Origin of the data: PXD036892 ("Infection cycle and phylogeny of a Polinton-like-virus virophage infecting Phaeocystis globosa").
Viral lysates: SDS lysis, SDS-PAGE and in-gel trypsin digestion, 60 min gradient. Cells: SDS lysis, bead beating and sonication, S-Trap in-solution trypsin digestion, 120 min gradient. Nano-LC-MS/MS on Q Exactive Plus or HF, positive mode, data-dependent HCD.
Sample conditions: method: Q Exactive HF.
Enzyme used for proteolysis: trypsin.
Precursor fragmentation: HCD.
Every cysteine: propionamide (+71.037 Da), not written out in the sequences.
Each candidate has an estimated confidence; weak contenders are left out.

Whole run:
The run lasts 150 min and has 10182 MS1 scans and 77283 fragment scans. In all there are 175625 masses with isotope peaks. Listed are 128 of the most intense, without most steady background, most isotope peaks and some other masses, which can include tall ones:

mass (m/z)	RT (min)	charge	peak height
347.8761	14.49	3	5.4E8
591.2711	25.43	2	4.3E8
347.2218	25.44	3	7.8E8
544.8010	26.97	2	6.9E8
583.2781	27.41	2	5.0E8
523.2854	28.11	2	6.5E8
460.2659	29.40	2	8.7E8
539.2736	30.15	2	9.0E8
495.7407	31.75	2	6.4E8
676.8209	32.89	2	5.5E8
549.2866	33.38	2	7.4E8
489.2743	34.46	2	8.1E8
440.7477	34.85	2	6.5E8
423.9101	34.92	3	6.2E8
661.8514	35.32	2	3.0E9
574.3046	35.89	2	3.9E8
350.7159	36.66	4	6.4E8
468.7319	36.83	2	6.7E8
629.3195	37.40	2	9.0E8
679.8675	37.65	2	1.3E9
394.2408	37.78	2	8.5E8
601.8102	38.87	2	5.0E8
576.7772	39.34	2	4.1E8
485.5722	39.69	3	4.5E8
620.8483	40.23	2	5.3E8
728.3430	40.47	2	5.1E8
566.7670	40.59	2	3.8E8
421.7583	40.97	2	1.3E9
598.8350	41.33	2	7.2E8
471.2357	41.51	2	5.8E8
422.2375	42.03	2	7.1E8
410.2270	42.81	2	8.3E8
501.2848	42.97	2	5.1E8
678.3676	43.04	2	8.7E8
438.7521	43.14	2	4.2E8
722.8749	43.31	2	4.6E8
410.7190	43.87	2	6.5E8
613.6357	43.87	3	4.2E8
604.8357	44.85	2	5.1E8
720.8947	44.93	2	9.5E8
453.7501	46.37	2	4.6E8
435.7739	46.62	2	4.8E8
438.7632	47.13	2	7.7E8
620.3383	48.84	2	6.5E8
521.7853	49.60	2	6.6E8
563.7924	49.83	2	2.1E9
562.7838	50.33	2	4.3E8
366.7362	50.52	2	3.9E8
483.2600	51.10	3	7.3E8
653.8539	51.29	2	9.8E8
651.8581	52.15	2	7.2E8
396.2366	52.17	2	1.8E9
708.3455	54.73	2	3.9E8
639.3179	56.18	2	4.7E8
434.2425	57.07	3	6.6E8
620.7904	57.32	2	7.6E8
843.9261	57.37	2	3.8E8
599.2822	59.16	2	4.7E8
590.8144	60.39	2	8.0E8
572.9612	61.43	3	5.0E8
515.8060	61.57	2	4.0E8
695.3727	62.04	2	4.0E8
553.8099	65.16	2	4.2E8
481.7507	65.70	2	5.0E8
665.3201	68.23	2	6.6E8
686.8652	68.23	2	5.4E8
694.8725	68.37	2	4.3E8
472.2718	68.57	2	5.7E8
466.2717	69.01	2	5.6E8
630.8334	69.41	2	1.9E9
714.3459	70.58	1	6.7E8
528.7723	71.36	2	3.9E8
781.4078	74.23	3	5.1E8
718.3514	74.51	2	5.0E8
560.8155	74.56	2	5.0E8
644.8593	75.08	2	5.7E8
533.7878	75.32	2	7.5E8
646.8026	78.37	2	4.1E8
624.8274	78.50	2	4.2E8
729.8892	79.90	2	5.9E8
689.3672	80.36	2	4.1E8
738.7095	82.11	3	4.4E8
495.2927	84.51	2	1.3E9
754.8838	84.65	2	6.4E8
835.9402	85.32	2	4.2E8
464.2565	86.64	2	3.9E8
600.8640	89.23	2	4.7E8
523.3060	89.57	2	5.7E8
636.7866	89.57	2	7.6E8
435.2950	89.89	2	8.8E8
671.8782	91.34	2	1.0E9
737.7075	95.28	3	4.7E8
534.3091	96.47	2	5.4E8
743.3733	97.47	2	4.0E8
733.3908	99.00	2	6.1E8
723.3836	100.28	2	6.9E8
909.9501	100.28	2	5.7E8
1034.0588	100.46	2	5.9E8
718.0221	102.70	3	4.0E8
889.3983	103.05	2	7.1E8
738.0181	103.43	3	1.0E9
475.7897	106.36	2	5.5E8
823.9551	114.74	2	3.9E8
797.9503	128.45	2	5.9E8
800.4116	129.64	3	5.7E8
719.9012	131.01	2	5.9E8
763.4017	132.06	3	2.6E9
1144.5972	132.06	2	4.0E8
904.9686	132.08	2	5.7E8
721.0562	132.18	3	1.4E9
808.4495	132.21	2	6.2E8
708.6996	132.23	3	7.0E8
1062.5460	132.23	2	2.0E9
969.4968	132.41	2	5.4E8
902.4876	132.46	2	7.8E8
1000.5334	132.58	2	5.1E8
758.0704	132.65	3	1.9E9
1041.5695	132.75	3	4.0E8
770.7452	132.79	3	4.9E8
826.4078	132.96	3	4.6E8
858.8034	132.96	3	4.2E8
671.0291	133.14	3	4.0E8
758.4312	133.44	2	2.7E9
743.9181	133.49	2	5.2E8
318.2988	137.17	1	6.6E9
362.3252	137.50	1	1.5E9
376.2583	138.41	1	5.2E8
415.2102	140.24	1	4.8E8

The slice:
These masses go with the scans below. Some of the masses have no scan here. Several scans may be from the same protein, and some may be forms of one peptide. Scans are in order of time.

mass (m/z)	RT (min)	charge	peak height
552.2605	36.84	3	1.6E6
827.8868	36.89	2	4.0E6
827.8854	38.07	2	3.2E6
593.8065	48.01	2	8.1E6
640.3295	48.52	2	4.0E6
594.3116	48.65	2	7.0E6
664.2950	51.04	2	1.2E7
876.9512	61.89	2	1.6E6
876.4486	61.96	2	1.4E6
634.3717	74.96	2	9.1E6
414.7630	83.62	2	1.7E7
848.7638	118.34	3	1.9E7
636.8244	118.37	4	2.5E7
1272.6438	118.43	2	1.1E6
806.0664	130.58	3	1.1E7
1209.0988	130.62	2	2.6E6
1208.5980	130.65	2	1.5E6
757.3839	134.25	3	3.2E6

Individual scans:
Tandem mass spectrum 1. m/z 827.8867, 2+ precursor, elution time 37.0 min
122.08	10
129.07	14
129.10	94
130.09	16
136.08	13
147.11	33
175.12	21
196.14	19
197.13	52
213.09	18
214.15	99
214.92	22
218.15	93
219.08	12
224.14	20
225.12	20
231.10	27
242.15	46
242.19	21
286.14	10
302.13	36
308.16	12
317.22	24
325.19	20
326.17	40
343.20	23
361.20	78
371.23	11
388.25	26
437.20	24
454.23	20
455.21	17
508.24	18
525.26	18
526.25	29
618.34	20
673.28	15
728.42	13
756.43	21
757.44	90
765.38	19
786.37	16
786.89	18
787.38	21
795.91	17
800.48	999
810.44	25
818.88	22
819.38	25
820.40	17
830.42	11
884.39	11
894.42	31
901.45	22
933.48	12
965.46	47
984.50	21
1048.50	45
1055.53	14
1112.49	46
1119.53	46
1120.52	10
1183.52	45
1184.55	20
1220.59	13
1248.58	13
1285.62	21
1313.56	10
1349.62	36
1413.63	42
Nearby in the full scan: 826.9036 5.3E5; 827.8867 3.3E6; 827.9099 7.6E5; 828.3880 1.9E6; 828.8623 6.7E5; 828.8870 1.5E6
Assignments: 147.11 y1+ +K | 218.15 y2+ +A | 317.22 y3+ +V | 388.25 y4+ +A | 965.46 y9+ | 1112.49 y10+ +M(+15.99) | 1183.52 y11+ +A | 1413.63 y13+ +TE | 242.15 b2+ +QL | 343.20 b3+ +T | 129.10 y1-H2O+ | 130.09 y1-NH3+ | 371.23 y4-NH3+ | 1048.50 y10-CH4SO+ | 1119.53 y11-CH4SO+ | 1248.58 y12-CH4SO+ | 1349.62 y13-CH4SO+ | 224.14 b2-H2O+ | 225.12 b2-NH3+ | 325.19 b3-H2O+ | 326.17 b3-NH3+ | 454.23 b4-H2O+ | 455.21 b4-NH3+ | 525.26 b5-H2O+ | 526.25 b5-NH3+ | 673.28 b6-NH3+ | 884.39 b8-CH4SO+ | 214.15 a2+ | 818.88 precursor-H2O++ | 302.13 int TEA | 819.38 precursor-H2O++ isotope
Shortlist:
* QLTEAM(+15.99)EEM(+15.99)TAAVAK 0.99

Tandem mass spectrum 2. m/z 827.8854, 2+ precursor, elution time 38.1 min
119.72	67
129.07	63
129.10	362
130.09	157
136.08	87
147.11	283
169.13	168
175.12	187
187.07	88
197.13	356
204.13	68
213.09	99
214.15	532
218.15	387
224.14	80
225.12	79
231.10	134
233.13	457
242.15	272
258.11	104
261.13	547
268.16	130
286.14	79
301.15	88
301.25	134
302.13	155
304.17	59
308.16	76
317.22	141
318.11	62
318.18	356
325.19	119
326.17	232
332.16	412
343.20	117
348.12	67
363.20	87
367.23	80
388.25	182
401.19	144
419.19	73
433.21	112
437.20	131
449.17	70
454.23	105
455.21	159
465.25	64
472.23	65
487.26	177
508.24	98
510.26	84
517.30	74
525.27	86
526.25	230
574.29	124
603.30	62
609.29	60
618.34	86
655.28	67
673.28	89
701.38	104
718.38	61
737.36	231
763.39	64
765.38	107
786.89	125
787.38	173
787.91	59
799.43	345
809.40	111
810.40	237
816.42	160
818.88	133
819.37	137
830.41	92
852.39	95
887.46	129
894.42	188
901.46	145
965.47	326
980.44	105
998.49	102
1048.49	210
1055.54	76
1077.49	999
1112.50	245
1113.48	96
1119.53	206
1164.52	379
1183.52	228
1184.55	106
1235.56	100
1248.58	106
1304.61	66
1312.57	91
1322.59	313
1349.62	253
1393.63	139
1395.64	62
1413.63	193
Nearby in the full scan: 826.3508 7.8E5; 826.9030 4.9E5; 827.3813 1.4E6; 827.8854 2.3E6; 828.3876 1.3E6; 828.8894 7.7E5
Same precursor as scan 1. Shared peaks include that scan's y1+, y2+, y3+, y4+, y9+, y10+, y11+ and y13+.
Assignments: 147.11 y1+ +K | 218.15 y2+ +A | 317.22 y3+ +V | 388.25 y4+ +A | 965.47 y9+ | 1112.50 y10+ +M(+15.99) | 1183.52 y11+ +A | 1312.57 y12+ +E | 1413.63 y13+ +T | 242.15 b2+ +QL | 343.20 b3+ +T | 472.23 b4+ +E | 129.10 y1-H2O+ | 130.09 y1-NH3+ | 901.46 y9-CH4SO+ | 1119.53 y11-CH4SO+ | 1248.58 y12-CH4SO+ | 1349.62 y13-CH4SO+ | 224.14 b2-H2O+ | 225.12 b2-NH3+ | 325.19 b3-H2O+ | 326.17 b3-NH3+ | 454.23 b4-H2O+ | 455.21 b4-NH3+ | 525.27 b5-H2O+ | 526.25 b5-NH3+ | 673.28 b6-NH3+ | 214.15 a2+ | 818.88 precursor-H2O++ | 819.37 precursor-NH3++ | 302.13 int TEA | 348.12 int EAM(+15.99)
Shortlist:
* QLTEAM(+15.99)EEM(+15.99)TAAVAK 0.99

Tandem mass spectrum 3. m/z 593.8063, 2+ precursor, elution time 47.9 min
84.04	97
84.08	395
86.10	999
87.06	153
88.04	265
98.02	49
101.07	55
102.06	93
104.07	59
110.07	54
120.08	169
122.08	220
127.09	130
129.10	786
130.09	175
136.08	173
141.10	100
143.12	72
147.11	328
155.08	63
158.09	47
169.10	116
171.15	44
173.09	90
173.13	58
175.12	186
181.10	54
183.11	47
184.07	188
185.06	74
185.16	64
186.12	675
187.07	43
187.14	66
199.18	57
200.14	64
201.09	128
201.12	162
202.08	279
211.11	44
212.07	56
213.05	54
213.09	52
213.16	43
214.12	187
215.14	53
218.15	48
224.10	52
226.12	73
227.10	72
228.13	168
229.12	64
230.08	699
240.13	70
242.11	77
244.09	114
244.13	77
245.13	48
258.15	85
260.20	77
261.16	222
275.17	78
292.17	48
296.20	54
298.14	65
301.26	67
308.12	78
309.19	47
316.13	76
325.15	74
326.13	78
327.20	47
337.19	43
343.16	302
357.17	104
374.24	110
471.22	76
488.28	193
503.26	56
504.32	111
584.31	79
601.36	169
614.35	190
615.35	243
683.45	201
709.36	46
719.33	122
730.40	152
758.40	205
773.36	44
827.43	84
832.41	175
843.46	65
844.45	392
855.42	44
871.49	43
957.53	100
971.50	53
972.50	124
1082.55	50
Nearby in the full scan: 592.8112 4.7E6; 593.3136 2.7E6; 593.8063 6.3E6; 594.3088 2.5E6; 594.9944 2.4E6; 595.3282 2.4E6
Assignments: 147.11 y1+ +K | 261.16 y2+ +N | 374.24 y3+ +L | 488.28 y4+ +N | 601.36 y5+ +L | 844.45 y7+ +NE | 957.53 y8+ +I | 230.08 b2+ +ND | 343.16 b3+ +I | 129.10 y1-H2O+ | 130.09 y1-NH3+ | 244.13 y2-NH3+ | 827.43 y7-NH3+ | 212.07 b2-H2O+ | 213.05 b2-NH3+ | 325.15 b3-H2O+ | 326.13 b3-NH3+ | 87.06 a1+ | 202.08 a2+ | 357.17 int INE | 471.22 int NELN | 84.04 immonium E-H2O | 84.08 immonium K-NH3 | 86.10 immonium L/I | 88.04 immonium D | 102.06 immonium E
Shortlist:
* NDINELNLNK 0.99

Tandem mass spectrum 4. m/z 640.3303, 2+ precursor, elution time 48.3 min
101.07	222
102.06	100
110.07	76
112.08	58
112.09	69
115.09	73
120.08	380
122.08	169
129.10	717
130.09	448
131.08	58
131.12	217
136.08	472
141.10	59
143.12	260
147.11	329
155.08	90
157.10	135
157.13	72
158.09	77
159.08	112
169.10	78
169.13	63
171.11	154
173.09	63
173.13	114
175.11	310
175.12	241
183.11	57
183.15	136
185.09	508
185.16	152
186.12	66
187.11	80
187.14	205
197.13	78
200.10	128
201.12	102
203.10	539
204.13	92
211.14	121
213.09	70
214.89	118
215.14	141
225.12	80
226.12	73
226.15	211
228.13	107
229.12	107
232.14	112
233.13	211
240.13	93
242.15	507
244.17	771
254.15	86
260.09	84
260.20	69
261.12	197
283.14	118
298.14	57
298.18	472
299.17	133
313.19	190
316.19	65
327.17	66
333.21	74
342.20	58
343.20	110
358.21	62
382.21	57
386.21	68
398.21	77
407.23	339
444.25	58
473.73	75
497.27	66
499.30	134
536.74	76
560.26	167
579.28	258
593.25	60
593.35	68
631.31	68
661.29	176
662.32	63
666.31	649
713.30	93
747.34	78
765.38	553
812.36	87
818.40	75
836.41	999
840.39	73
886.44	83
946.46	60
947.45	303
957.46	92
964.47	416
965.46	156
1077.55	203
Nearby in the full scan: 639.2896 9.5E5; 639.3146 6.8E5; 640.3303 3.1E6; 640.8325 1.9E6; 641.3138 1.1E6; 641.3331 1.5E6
Assignments: 147.11 y1+ +K | 244.17 y2+ +P | 407.23 y3+ +Y | 579.28 y5+ +GD | 666.31 y6+ +S | 765.38 y7+ +V | 836.41 y8+ +A | 964.47 y9+ +Q | 1077.55 y10+ +L | 203.10 b2+ +TT | 316.19 b3+ +L | 444.25 b4+ +Q | 129.10 y1-H2O+ | 130.09 y1-NH3+ | 226.15 y2-H2O+ | 818.40 y8-H2O+ | 946.46 y9-H2O+ | 947.45 y9-NH3+ | 473.73 y9-H2O++ | 185.09 b2-H2O+ | 298.18 b3-H2O+ | 497.27 b5-H2O+ | 175.11 a2+ | 143.12 int AV-CO | 169.10 int VS-H2O | 171.11 int AV | 187.11 int VS | 187.14 int TL-CO | 197.13 int TL-H2O | 200.10 int QA | 215.14 int TL | 233.13 int YP-CO | 242.15 int LQ | 260.09 int SGD | 261.12 int YP | 313.19 int LQA | 343.20 int TLQ | 386.21 int QAVS | 101.07 immonium Q | 136.08 immonium Y
Shortlist:
* TTLQAVSGDYPK 0.99

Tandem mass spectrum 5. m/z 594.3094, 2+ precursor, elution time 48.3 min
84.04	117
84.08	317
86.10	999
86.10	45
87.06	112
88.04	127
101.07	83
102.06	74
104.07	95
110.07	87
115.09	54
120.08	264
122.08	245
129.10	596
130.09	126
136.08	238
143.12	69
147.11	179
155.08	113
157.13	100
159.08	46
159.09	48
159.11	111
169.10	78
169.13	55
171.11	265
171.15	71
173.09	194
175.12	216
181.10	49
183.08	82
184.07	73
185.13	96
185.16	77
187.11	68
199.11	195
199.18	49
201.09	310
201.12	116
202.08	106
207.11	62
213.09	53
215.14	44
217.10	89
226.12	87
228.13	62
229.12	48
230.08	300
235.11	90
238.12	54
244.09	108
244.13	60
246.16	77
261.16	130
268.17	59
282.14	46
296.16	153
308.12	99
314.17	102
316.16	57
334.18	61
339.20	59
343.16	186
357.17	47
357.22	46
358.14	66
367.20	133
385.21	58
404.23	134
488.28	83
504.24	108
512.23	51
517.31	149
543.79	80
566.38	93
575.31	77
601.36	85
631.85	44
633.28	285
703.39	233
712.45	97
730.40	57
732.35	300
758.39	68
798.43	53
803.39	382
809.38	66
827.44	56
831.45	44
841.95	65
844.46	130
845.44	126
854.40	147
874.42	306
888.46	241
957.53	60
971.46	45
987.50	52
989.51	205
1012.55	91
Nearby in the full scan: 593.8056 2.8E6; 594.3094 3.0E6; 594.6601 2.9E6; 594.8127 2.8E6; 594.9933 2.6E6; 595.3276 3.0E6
Assignments: 147.11 y1+ +K | 261.16 y2+ +N | 488.28 y4+ +NL | 601.36 y5+ +L | 730.40 y6+ +E | 844.46 y7+ +N | 957.53 y8+ +I | 230.08 b2+ +ND | 343.16 b3+ +I | 129.10 y1-H2O+ | 130.09 y1-NH3+ | 244.13 y2-NH3+ | 357.22 y3-NH3+ | 827.44 y7-NH3+ | 87.06 a1+ | 202.08 a2+ | 84.04 immonium E-H2O | 84.08 immonium K-NH3 | 86.10 immonium L/I | 88.04 immonium D | 102.06 immonium E
Shortlist:
* NDINELNLNK at M+1 0.95

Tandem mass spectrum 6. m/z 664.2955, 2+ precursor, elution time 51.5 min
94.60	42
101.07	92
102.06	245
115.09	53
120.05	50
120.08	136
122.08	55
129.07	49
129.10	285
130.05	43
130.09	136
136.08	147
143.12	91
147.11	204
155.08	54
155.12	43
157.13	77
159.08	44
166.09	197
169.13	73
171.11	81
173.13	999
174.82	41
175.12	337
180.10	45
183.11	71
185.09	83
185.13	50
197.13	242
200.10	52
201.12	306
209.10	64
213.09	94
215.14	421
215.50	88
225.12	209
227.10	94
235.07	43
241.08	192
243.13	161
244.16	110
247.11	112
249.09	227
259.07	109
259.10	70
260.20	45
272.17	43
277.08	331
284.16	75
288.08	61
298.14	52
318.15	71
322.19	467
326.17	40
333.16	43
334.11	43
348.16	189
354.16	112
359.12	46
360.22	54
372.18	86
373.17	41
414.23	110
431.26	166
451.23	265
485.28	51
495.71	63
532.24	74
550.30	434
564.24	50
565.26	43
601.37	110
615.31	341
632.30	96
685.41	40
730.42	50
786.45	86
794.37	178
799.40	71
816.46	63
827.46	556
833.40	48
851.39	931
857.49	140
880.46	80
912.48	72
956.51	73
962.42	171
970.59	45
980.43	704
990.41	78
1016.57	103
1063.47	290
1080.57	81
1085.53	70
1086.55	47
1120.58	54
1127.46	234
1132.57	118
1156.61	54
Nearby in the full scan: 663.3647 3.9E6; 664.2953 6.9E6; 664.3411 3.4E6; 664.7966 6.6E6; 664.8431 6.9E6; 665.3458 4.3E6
Assignments: 175.12 y1+ +R | 322.19 y2+ +F | 451.23 y3+ +E | 550.30 y4+ +V | 333.16 y5++ +D | 794.37 y6+ +E | 851.39 y7+ +G | 980.43 y8+ +E | 1127.46 y9+ +M(+15.99) | 564.24 y9++ | 201.12 b2+ +SL | 348.16 b3+ +M(+15.99) | 962.42 y8-H2O+ | 1063.47 y9-CH4SO+ | 532.24 y9-CH4SO++ | 183.11 b2-H2O+ | 284.16 b3-CH4SO+ | 173.13 a2+ | 632.30 precursor-CH4SO++ | 334.11 int M(+15.99)EG | 102.06 immonium E | 120.08 immonium F
Shortlist:
* SLM(+15.99)EGEDVEFR 0.99

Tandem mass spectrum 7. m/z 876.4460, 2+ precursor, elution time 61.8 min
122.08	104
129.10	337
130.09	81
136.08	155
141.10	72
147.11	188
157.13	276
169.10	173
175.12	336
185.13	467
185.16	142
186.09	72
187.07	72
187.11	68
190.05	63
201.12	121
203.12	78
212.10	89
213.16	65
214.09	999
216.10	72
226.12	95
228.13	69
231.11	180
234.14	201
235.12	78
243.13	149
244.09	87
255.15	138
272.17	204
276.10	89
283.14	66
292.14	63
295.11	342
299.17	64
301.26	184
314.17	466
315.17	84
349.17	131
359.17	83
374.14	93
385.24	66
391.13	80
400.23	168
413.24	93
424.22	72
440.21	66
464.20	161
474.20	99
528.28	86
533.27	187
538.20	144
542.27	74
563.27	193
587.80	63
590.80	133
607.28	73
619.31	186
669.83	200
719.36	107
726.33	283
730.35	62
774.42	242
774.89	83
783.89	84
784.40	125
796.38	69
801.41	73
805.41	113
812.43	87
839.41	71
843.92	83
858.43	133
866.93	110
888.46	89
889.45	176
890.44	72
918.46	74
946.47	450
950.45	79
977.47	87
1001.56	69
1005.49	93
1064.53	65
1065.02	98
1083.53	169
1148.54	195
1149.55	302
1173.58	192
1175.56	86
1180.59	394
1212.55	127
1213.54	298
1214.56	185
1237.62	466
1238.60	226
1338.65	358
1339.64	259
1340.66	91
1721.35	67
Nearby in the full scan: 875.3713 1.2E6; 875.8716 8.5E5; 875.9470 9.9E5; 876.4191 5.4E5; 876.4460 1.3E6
Assignments: 175.12 y1+ +R | 272.17 y2+ +P | 400.23 y4+ +GA | 528.28 y5+ +Q | 774.42 y7+ +FV | 889.45 y8+ +D | 946.47 y9+ +G | 1083.53 y10+ +H | 542.27 y10++ | 1180.59 y11+ +P | 590.80 y11++ | 1237.62 y12+ +G | 619.31 y12++ | 1338.65 y13+ +T | 669.83 y13++ | 719.36 y14++ +V | 783.89 y15++ +E | 185.13 b2+ +AL | 314.17 b3+ +E | 413.24 b4+ +V | 805.41 b8+ | 977.47 b10+ +GD | 255.15 y2-NH3+ | 533.27 y10-H2O++ | 774.89 y15-H2O++ | 157.13 a2+ | 385.24 a4+ | 866.93 precursor-H2O++ | 226.12 int GAP | 292.14 int GPH
Shortlist:
* ALEVTGPHGDFVQGAPR at M+1 0.99

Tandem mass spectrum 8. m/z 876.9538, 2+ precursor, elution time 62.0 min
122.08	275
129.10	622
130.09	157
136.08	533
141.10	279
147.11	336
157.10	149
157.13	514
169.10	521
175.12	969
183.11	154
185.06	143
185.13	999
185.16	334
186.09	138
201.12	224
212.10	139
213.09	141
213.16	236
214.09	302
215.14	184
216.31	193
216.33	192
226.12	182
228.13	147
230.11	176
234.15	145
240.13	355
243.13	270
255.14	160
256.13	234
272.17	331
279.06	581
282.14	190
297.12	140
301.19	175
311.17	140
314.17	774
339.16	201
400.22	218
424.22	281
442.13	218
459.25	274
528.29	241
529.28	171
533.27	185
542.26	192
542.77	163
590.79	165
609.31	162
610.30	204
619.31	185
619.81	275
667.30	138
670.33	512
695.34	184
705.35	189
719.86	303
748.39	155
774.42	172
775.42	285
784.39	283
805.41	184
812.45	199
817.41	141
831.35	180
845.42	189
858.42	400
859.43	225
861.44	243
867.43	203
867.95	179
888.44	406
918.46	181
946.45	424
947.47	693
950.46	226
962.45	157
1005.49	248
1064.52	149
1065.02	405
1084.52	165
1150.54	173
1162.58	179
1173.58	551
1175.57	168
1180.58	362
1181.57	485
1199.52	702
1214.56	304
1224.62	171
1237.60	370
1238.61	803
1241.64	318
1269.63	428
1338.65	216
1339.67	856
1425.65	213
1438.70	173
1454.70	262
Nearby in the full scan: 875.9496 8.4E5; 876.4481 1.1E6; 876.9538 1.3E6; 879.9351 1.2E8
Assignments: 175.12 y1+ +R | 272.17 y2+ +P | 400.22 y4+ +GA | 528.29 y5+ +Q | 774.42 y7+ +FV | 542.26 y10++ +HGD | 1180.58 y11+ +P | 590.79 y11++ | 1237.60 y12+ +G | 619.31 y12++ | 1338.65 y13+ +T | 185.13 b2+ +AL | 314.17 b3+ +E | 805.41 b8+ | 255.14 y2-NH3+ | 533.27 y10-H2O++ | 1162.58 y11-H2O+ | 610.30 y12-H2O++ | 157.13 a2+ | 867.43 precursor-NH3++ | 226.12 int GAP | 256.13 int TGP | 619.81 y12++ isotope | 775.42 y7+ isotope | 1238.61 y12+ isotope | 1339.67 y13+ isotope
Shortlist:
* ALEVTGPHGDFVQGAPR at M+2 0.99

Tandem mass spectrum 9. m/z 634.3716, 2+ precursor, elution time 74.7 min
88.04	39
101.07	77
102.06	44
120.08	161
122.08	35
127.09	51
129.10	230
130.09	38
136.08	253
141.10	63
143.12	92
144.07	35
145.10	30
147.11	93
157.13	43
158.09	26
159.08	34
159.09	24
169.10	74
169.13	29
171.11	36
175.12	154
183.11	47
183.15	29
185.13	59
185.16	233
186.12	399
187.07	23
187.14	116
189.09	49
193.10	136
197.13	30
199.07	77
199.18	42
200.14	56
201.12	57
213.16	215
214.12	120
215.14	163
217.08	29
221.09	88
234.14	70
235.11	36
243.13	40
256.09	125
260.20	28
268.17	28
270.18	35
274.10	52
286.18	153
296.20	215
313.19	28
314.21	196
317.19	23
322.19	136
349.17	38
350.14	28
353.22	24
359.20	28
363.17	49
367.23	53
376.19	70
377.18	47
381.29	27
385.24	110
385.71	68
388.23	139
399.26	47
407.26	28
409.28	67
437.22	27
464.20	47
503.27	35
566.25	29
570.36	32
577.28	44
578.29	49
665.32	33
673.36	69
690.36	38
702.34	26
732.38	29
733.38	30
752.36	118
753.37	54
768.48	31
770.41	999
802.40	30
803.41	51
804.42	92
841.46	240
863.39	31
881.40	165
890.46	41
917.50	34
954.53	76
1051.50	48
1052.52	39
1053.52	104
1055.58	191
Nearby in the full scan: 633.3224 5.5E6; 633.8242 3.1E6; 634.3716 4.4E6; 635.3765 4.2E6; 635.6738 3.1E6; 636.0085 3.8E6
Assignments: 175.12 y1+ +R | 317.19 y3+ +AA | 388.23 y4+ +A | 673.36 y7+ +GLD | 770.41 y8+ +P | 385.71 y8++ | 841.46 y9+ +A | 954.53 y10+ +L | 1055.58 y11+ +T | 213.16 b2+ +IV | 314.21 b3+ +T | 158.09 y1-NH3+ | 296.20 b3-H2O+ | 409.28 b4-H2O+ | 185.16 a2+ | 214.12 int AAA | 268.17 int PGL | 286.18 int TLA | 385.24 int VTLA | 88.04 immonium D
Shortlist:
* IVTLAPGLDAAAR 0.99

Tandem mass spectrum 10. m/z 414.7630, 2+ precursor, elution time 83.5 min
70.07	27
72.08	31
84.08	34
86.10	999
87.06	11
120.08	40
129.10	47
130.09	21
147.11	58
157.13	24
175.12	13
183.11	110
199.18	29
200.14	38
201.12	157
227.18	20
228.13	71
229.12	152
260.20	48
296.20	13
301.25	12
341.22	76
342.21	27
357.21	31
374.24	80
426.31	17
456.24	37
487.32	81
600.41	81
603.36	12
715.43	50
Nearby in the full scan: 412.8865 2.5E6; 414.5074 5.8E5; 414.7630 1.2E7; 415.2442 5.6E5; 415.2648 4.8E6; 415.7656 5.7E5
Assignments: 147.11 y1+ +K | 260.20 y2+ +L | 487.32 y4+ +QV | 600.41 y5+ +L | 229.12 b2+ +DL | 342.21 b3+ +L | 129.10 y1-H2O+ | 130.09 y1-NH3+ | 201.12 a2+ | 199.18 int LL-CO | 200.14 int QV-CO | 227.18 int LL | 228.13 int QV | 341.22 int LQV | 72.08 immonium V | 84.08 immonium K-NH3 | 86.10 immonium L/I
Shortlist:
* DLLQVLK 0.50

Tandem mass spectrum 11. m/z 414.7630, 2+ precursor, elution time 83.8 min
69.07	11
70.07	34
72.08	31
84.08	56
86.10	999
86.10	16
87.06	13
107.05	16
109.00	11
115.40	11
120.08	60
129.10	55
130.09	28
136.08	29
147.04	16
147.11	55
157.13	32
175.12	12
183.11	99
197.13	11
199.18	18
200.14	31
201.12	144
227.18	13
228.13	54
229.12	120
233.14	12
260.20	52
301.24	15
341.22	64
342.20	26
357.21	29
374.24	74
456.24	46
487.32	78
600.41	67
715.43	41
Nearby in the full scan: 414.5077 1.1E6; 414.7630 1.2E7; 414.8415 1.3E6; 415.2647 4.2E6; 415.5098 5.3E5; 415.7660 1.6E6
Assignments: 147.11 y1+ +K | 260.20 y2+ +L | 487.32 y4+ +QV | 600.41 y5+ +L | 229.12 b2+ +DL | 342.20 b3+ +L | 129.10 y1-H2O+ | 130.09 y1-NH3+ | 201.12 a2+ | 199.18 int LL-CO | 200.14 int QV-CO | 227.18 int LL | 228.13 int QV | 341.22 int LQV | 72.08 immonium V | 84.08 immonium K-NH3 | 86.10 immonium L/I
Shortlist:
* DLLQVLK 0.35

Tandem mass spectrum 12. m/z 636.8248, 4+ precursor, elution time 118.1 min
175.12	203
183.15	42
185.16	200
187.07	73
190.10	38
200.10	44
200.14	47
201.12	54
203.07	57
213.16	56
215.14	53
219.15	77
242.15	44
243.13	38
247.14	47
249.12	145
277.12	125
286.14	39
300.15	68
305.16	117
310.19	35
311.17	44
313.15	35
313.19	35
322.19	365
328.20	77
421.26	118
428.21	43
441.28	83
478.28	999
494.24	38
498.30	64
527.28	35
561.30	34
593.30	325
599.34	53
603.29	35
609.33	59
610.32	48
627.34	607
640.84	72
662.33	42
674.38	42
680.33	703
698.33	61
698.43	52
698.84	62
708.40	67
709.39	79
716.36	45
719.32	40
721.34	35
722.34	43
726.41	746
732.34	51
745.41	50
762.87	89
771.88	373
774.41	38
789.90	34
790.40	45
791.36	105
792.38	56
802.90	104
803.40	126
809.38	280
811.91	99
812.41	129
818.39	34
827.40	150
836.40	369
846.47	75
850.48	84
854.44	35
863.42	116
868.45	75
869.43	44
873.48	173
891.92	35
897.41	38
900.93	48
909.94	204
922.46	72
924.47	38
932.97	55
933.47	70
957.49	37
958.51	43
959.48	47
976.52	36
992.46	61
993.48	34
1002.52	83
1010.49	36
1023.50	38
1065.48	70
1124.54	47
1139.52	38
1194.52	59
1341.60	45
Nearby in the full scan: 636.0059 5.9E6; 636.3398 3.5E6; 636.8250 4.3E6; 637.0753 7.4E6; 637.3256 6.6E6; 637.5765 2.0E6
Assignments: 175.12 y1+ +R | 322.19 y2+ +F | 421.26 y3+ +V | 478.28 y4+ +G | 593.30 y5+ +D | 680.33 y6+ +S | 809.38 y7+ +E | 922.46 y8+ +L | 1023.50 y9+ +T | 1124.54 y10+ +T | 640.84 y11++ +R | 771.88 y13++ +FD | 836.40 y14++ +E | 909.94 y15++ +F | 200.14 b2+ +KA | 328.20 b3+ +Q | 441.28 b4+ +L | 498.30 b5+ +G | 627.34 b6+ +E | 726.41 b7+ +V | 873.48 b8+ +F | 1002.52 b9+ +E | 811.91 b14++ | 868.45 b15++ +L | 932.97 b16++ +E | 305.16 y2-NH3+ | 662.33 y6-H2O+ | 791.36 y7-H2O+ | 762.87 y13-H2O++ | 827.40 y14-H2O++ | 900.93 y15-H2O++ | 310.19 b3-H2O+ | 311.17 b3-NH3+ | 609.33 b6-H2O+ | 610.32 b6-NH3+ | 708.40 b7-H2O+ | 709.39 b7-NH3+ | 802.90 b14-H2O++ | 803.40 b14-NH3++ | 924.47 b16-NH3++ | 187.07 int GE | 200.10 int AQ | 203.07 int SD | 215.14 int TL | 219.15 int VF-CO | 242.15 int QL | 243.13 int LE | 247.14 int VF | 249.12 int FE-CO | 277.12 int FE | 286.14 int GEV | 300.15 int LGE | 313.19 int AQL | 428.21 int QLGE | 812.41 b14++ isotope | 933.47 b16++ isotope
Shortlist:
* KAQLGEVFEFDRTTLESDGVFR 0.99

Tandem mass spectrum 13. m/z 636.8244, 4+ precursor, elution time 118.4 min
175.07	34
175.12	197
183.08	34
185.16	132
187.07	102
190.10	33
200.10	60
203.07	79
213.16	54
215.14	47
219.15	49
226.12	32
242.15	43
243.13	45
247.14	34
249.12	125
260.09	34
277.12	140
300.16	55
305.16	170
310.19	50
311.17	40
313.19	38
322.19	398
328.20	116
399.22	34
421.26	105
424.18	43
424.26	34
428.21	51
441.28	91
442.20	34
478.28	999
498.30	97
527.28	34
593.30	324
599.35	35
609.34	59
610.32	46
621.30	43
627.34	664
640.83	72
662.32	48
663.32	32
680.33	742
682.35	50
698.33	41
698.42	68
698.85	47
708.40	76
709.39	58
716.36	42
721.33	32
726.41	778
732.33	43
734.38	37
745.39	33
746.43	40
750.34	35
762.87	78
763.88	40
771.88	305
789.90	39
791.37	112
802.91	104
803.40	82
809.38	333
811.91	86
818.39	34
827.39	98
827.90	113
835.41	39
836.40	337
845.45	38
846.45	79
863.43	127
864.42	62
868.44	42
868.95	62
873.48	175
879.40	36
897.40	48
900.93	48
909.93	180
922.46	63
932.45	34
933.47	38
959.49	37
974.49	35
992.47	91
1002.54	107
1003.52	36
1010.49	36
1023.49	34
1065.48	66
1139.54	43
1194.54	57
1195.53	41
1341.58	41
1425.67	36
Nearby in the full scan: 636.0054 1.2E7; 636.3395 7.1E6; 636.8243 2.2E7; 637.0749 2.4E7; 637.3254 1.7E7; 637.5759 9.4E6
The same precursor as scan 12 and at about the same time. The peaks in common include scan 12's y5+, y6+, y7+, y8+, y11++, y13++, y14++ and y15++.
Assignments: 175.12 y1+ +R | 322.19 y2+ +F | 421.26 y3+ +V | 478.28 y4+ +G | 593.30 y5+ +D | 680.33 y6+ +S | 809.38 y7+ +E | 922.46 y8+ +L | 640.83 y11++ +RTT | 771.88 y13++ +FD | 836.40 y14++ +E | 909.93 y15++ +F | 328.20 b3+ +KAQ | 441.28 b4+ +L | 498.30 b5+ +G | 627.34 b6+ +E | 726.41 b7+ +V | 873.48 b8+ +F | 1002.54 b9+ +E | 811.91 b14++ | 305.16 y2-NH3+ | 662.32 y6-H2O+ | 663.32 y6-NH3+ | 791.37 y7-H2O+ | 762.87 y13-H2O++ | 827.39 y14-H2O++ | 827.90 y14-NH3++ | 900.93 y15-H2O++ | 310.19 b3-H2O+ | 311.17 b3-NH3+ | 424.26 b4-NH3+ | 609.34 b6-H2O+ | 610.32 b6-NH3+ | 708.40 b7-H2O+ | 709.39 b7-NH3+ | 802.91 b14-H2O++ | 803.40 b14-NH3++ | 599.35 a6+ | 698.42 a7+ | 175.07 int SD-CO | 187.07 int GE | 200.10 int AQ | 203.07 int SD | 215.14 int TL | 219.15 int VF-CO | 242.15 int QL | 243.13 int LE | 247.14 int VF | 249.12 int FE-CO | 260.09 int SDG | 277.12 int FE | 300.16 int LGE | 313.19 int AQL | 399.22 int LGEV | 424.18 int FEF | 428.21 int QLGE
Shortlist:
* KAQLGEVFEFDRTTLESDGVFR 0.99

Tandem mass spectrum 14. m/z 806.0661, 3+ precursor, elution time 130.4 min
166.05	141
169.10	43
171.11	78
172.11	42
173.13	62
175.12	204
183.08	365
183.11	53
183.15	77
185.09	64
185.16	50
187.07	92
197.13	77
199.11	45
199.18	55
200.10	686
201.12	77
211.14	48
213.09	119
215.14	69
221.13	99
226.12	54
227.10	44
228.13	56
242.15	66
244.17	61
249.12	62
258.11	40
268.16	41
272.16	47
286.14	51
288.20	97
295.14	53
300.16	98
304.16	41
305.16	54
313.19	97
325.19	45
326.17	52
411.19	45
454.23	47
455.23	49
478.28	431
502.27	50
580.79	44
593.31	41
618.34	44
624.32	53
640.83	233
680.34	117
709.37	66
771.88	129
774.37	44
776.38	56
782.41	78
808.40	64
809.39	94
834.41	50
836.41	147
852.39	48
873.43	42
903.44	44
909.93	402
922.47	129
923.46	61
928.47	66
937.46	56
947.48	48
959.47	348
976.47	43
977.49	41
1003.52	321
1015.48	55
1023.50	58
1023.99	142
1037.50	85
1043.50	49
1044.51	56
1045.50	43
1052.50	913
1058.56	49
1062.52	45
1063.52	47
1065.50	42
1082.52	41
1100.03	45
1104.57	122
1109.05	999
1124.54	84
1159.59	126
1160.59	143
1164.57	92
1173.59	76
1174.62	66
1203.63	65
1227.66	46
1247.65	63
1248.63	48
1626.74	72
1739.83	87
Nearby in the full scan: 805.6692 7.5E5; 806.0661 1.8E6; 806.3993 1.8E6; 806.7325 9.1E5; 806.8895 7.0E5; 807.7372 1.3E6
Relative to scan 13, this peptide measures about 128.09 Da lighter. Recurring here: scan 13's y5+, y6+, y7+, y8+, y11++, y13++, y14++ and y15++. Moved by the same mass: scan 13's b3+ to 200.10 (b2+ here), b4+ to 313.19 (b3+ here).
Assignments: 175.12 y1+ +R | 478.28 y4+ +GVF | 593.31 y5+ +D | 680.34 y6+ +S | 809.39 y7+ +E | 922.47 y8+ +L | 1023.50 y9+ +T | 1124.54 y10+ +T | 640.83 y11++ +R | 771.88 y13++ +FD | 836.41 y14++ +E | 909.93 y15++ +F | 959.47 y16++ +V | 1023.99 y17++ +E | 1052.50 y18++ +G | 1109.05 y19++ +L | 200.10 b2+ +AQ | 313.19 b3+ +L | 305.16 y2-NH3+ | 1015.48 y17-NH3++ | 1043.50 y18-H2O++ | 1100.03 y19-H2O++ | 1164.57 y20-NH3++ | 183.08 b2-NH3+ | 903.44 b16-H2O++ | 172.11 a2+ | 171.11 int LG | 187.07 int GE | 197.13 int TL-H2O | 215.14 int TL | 242.15 int QL | 286.14 int GEV | 300.16 int LGE | 304.16 int GVF
Shortlist:
* AQLGEVFEFDRTTLESDGVFR 0.99

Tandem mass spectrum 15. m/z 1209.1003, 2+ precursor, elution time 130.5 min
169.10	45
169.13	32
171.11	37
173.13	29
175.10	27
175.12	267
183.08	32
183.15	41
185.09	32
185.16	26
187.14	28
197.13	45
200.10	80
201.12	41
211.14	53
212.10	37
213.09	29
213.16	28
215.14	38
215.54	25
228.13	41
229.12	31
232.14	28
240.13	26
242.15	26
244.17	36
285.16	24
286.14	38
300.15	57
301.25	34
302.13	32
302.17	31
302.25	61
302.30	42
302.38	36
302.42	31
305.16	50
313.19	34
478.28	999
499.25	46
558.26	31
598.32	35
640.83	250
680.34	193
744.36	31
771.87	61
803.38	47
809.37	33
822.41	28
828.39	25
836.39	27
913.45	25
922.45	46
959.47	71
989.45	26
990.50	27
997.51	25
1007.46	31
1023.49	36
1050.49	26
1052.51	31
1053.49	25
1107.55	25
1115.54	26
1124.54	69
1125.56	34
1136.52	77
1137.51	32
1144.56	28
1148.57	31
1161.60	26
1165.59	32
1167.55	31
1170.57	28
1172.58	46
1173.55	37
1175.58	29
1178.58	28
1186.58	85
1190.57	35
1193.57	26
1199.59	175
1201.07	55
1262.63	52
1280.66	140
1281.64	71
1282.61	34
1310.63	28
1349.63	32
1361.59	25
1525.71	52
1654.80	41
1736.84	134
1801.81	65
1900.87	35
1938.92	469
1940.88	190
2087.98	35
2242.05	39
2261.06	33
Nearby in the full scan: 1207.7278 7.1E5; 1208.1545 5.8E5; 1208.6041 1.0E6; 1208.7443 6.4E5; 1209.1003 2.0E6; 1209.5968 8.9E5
Assignments: 175.12 y1+ +R | 478.28 y4+ +GVF | 680.34 y6+ +SD | 809.37 y7+ +E | 922.45 y8+ +L | 1023.49 y9+ +T | 1124.54 y10+ +T | 1280.66 y11+ +R | 640.83 y11++ | 771.87 y13++ +FD | 836.39 y14++ +E | 959.47 y16++ +VF | 1052.51 y18++ +GE | 200.10 b2+ +AQ | 313.19 b3+ +L | 499.25 b5+ +GE | 598.32 b6+ +V | 1136.52 b10+ | 1736.84 b15+ | 1938.92 b17+ +SD | 2242.05 b20+ +GVF | 305.16 y2-NH3+ | 1107.55 y10-NH3+ | 1262.63 y11-H2O+ | 1525.71 y13-NH3+ | 1654.80 y14-NH3+ | 1801.81 y15-NH3+ | 183.08 b2-NH3+ | 989.45 b18-H2O++ | 1199.59 precursor-H2O++ | 171.11 int LG | 187.14 int TL-CO | 197.13 int TL-H2O | 201.12 int EV-CO | 215.14 int TL | 229.12 int EV | 242.15 int QL | 286.14 int GEV | 300.15 int LGE
Shortlist:
* AQLGEVFEFDRTTLESDGVFR at M+1 0.99

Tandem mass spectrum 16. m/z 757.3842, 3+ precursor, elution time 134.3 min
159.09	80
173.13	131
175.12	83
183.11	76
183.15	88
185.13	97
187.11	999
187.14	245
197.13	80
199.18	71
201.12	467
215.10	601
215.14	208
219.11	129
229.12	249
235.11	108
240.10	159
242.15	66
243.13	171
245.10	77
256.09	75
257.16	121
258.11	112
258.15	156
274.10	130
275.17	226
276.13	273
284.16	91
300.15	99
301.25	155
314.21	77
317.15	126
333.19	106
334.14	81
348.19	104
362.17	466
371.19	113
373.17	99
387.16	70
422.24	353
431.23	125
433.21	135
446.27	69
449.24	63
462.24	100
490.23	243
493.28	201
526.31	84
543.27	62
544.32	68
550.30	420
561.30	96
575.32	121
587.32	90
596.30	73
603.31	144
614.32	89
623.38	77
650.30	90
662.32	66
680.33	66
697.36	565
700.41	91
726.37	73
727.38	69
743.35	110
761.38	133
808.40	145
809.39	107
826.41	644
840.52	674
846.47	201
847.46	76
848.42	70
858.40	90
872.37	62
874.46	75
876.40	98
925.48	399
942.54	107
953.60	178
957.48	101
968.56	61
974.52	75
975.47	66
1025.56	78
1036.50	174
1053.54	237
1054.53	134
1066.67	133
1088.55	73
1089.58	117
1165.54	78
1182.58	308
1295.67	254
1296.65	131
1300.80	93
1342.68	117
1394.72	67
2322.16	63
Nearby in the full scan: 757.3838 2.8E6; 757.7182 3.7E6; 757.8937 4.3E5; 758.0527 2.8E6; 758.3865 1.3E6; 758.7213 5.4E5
Assignments: 275.17 y2+ +QK | 422.24 y3+ +F | 493.28 y4+ +A | 550.30 y5+ +G | 697.36 y6+ +F | 826.41 y7+ +E | 925.48 y8+ +V | 1053.54 y9+ +Q | 1182.58 y10+ +E | 1295.67 y11+ +L | 1394.72 y12+ +V | 215.10 b2+ +DV | 362.17 b3+ +F | 433.21 b4+ +A | 490.23 b5+ +G | 603.31 b6+ +I | 876.40 b9+ +GSE | 975.47 b10+ +V | 1088.55 b11+ +L | 257.16 y2-H2O+ | 258.15 y2-NH3+ | 808.40 y7-H2O+ | 809.39 y7-NH3+ | 1036.50 y9-NH3+ | 1165.54 y10-NH3+ | 858.40 b9-H2O+ | 187.11 a2+ | 575.32 a6+ | 201.12 int EV-CO | 215.14 int LE-CO | 219.11 int FA | 229.12 int EV | 240.10 int EQ-H2O | 242.15 int AGI | 243.13 int LE | 256.09 int GSE-H2O | 258.11 int EQ | 274.10 int GSE | 276.13 int FQ | 334.14 int EFG | 371.19 int LEQ | 373.17 int GSEV
Shortlist:
* DVFAGIGSEVLEQVEFGAFQK 0.99

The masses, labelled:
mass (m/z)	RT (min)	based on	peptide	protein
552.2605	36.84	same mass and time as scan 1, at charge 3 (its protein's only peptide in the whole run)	QLTEAM(+15.99)EEM(+15.99)TAAVAK	Peptidyl-prolyl cis-trans isomerase (A0A7S0I245) (rests on one peptide)
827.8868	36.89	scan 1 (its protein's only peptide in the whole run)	QLTEAM(+15.99)EEM(+15.99)TAAVAK	Peptidyl-prolyl cis-trans isomerase (A0A7S0I245) (rests on one peptide)
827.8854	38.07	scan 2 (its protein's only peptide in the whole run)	QLTEAM(+15.99)EEM(+15.99)TAAVAK	Peptidyl-prolyl cis-trans isomerase (A0A7S0I245) (rests on one peptide)
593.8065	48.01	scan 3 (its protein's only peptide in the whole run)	NDINELNLNK	tatC (rests on one peptide)
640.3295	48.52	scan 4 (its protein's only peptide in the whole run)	TTLQAVSGDYPK	Ciliary microtubule inner protein 2A-C-like domain-containing protein (A0A7S0NEV8) (rests on one peptide)
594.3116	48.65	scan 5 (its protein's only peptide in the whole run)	NDINELNLNK at M+1	tatC (rests on one peptide)
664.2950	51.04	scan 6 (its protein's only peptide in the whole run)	SLM(+15.99)EGEDVEFR	CSD domain-containing protein (A0A7S0EH47) (rests on one peptide)
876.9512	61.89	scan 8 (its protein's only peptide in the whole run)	ALEVTGPHGDFVQGAPR at M+2	CSD domain-containing protein (A0A7S0EH47) (rests on one peptide)
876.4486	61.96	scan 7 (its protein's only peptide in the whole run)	ALEVTGPHGDFVQGAPR at M+1	CSD domain-containing protein (A0A7S0EH47) (rests on one peptide)
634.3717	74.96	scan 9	IVTLAPGLDAAAR	HTH La-type RNA-binding domain-containing protein (A0A7S0E8H5)
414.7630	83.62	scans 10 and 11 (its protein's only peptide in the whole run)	DLLQVLK (uncertain)	Uncharacterized protein (A0A7S0EX67), if the peptide is right (rests on one peptide)
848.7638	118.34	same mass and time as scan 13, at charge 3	KAQLGEVFEFDRTTLESDGVFR	psbB
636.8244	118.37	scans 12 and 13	KAQLGEVFEFDRTTLESDGVFR	psbB
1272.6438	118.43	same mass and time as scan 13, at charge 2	KAQLGEVFEFDRTTLESDGVFR	psbB
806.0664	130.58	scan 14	AQLGEVFEFDRTTLESDGVFR	psbB
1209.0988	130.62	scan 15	AQLGEVFEFDRTTLESDGVFR at M+1	psbB
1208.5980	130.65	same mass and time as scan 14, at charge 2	AQLGEVFEFDRTTLESDGVFR	psbB
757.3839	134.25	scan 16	DVFAGIGSEVLEQVEFGAFQK	psbB

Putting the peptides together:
- Scans 6, 7 and 8: 2 peptides of CSD domain-containing protein (PANT1444_LOCUS8356, A0A7S0EH47, Phaeocystis antarctica). These scans cover residues 150-160 and 170-186 of its 226 residues.
- Scans 12, 13, 14, 15 and 16: 3 peptides of Photosystem II CP47 reaction center protein (psbB, G9FIA1, Phaeocystis antarctica). These scans cover residues 423-444 and 477-497 of its 509 residues.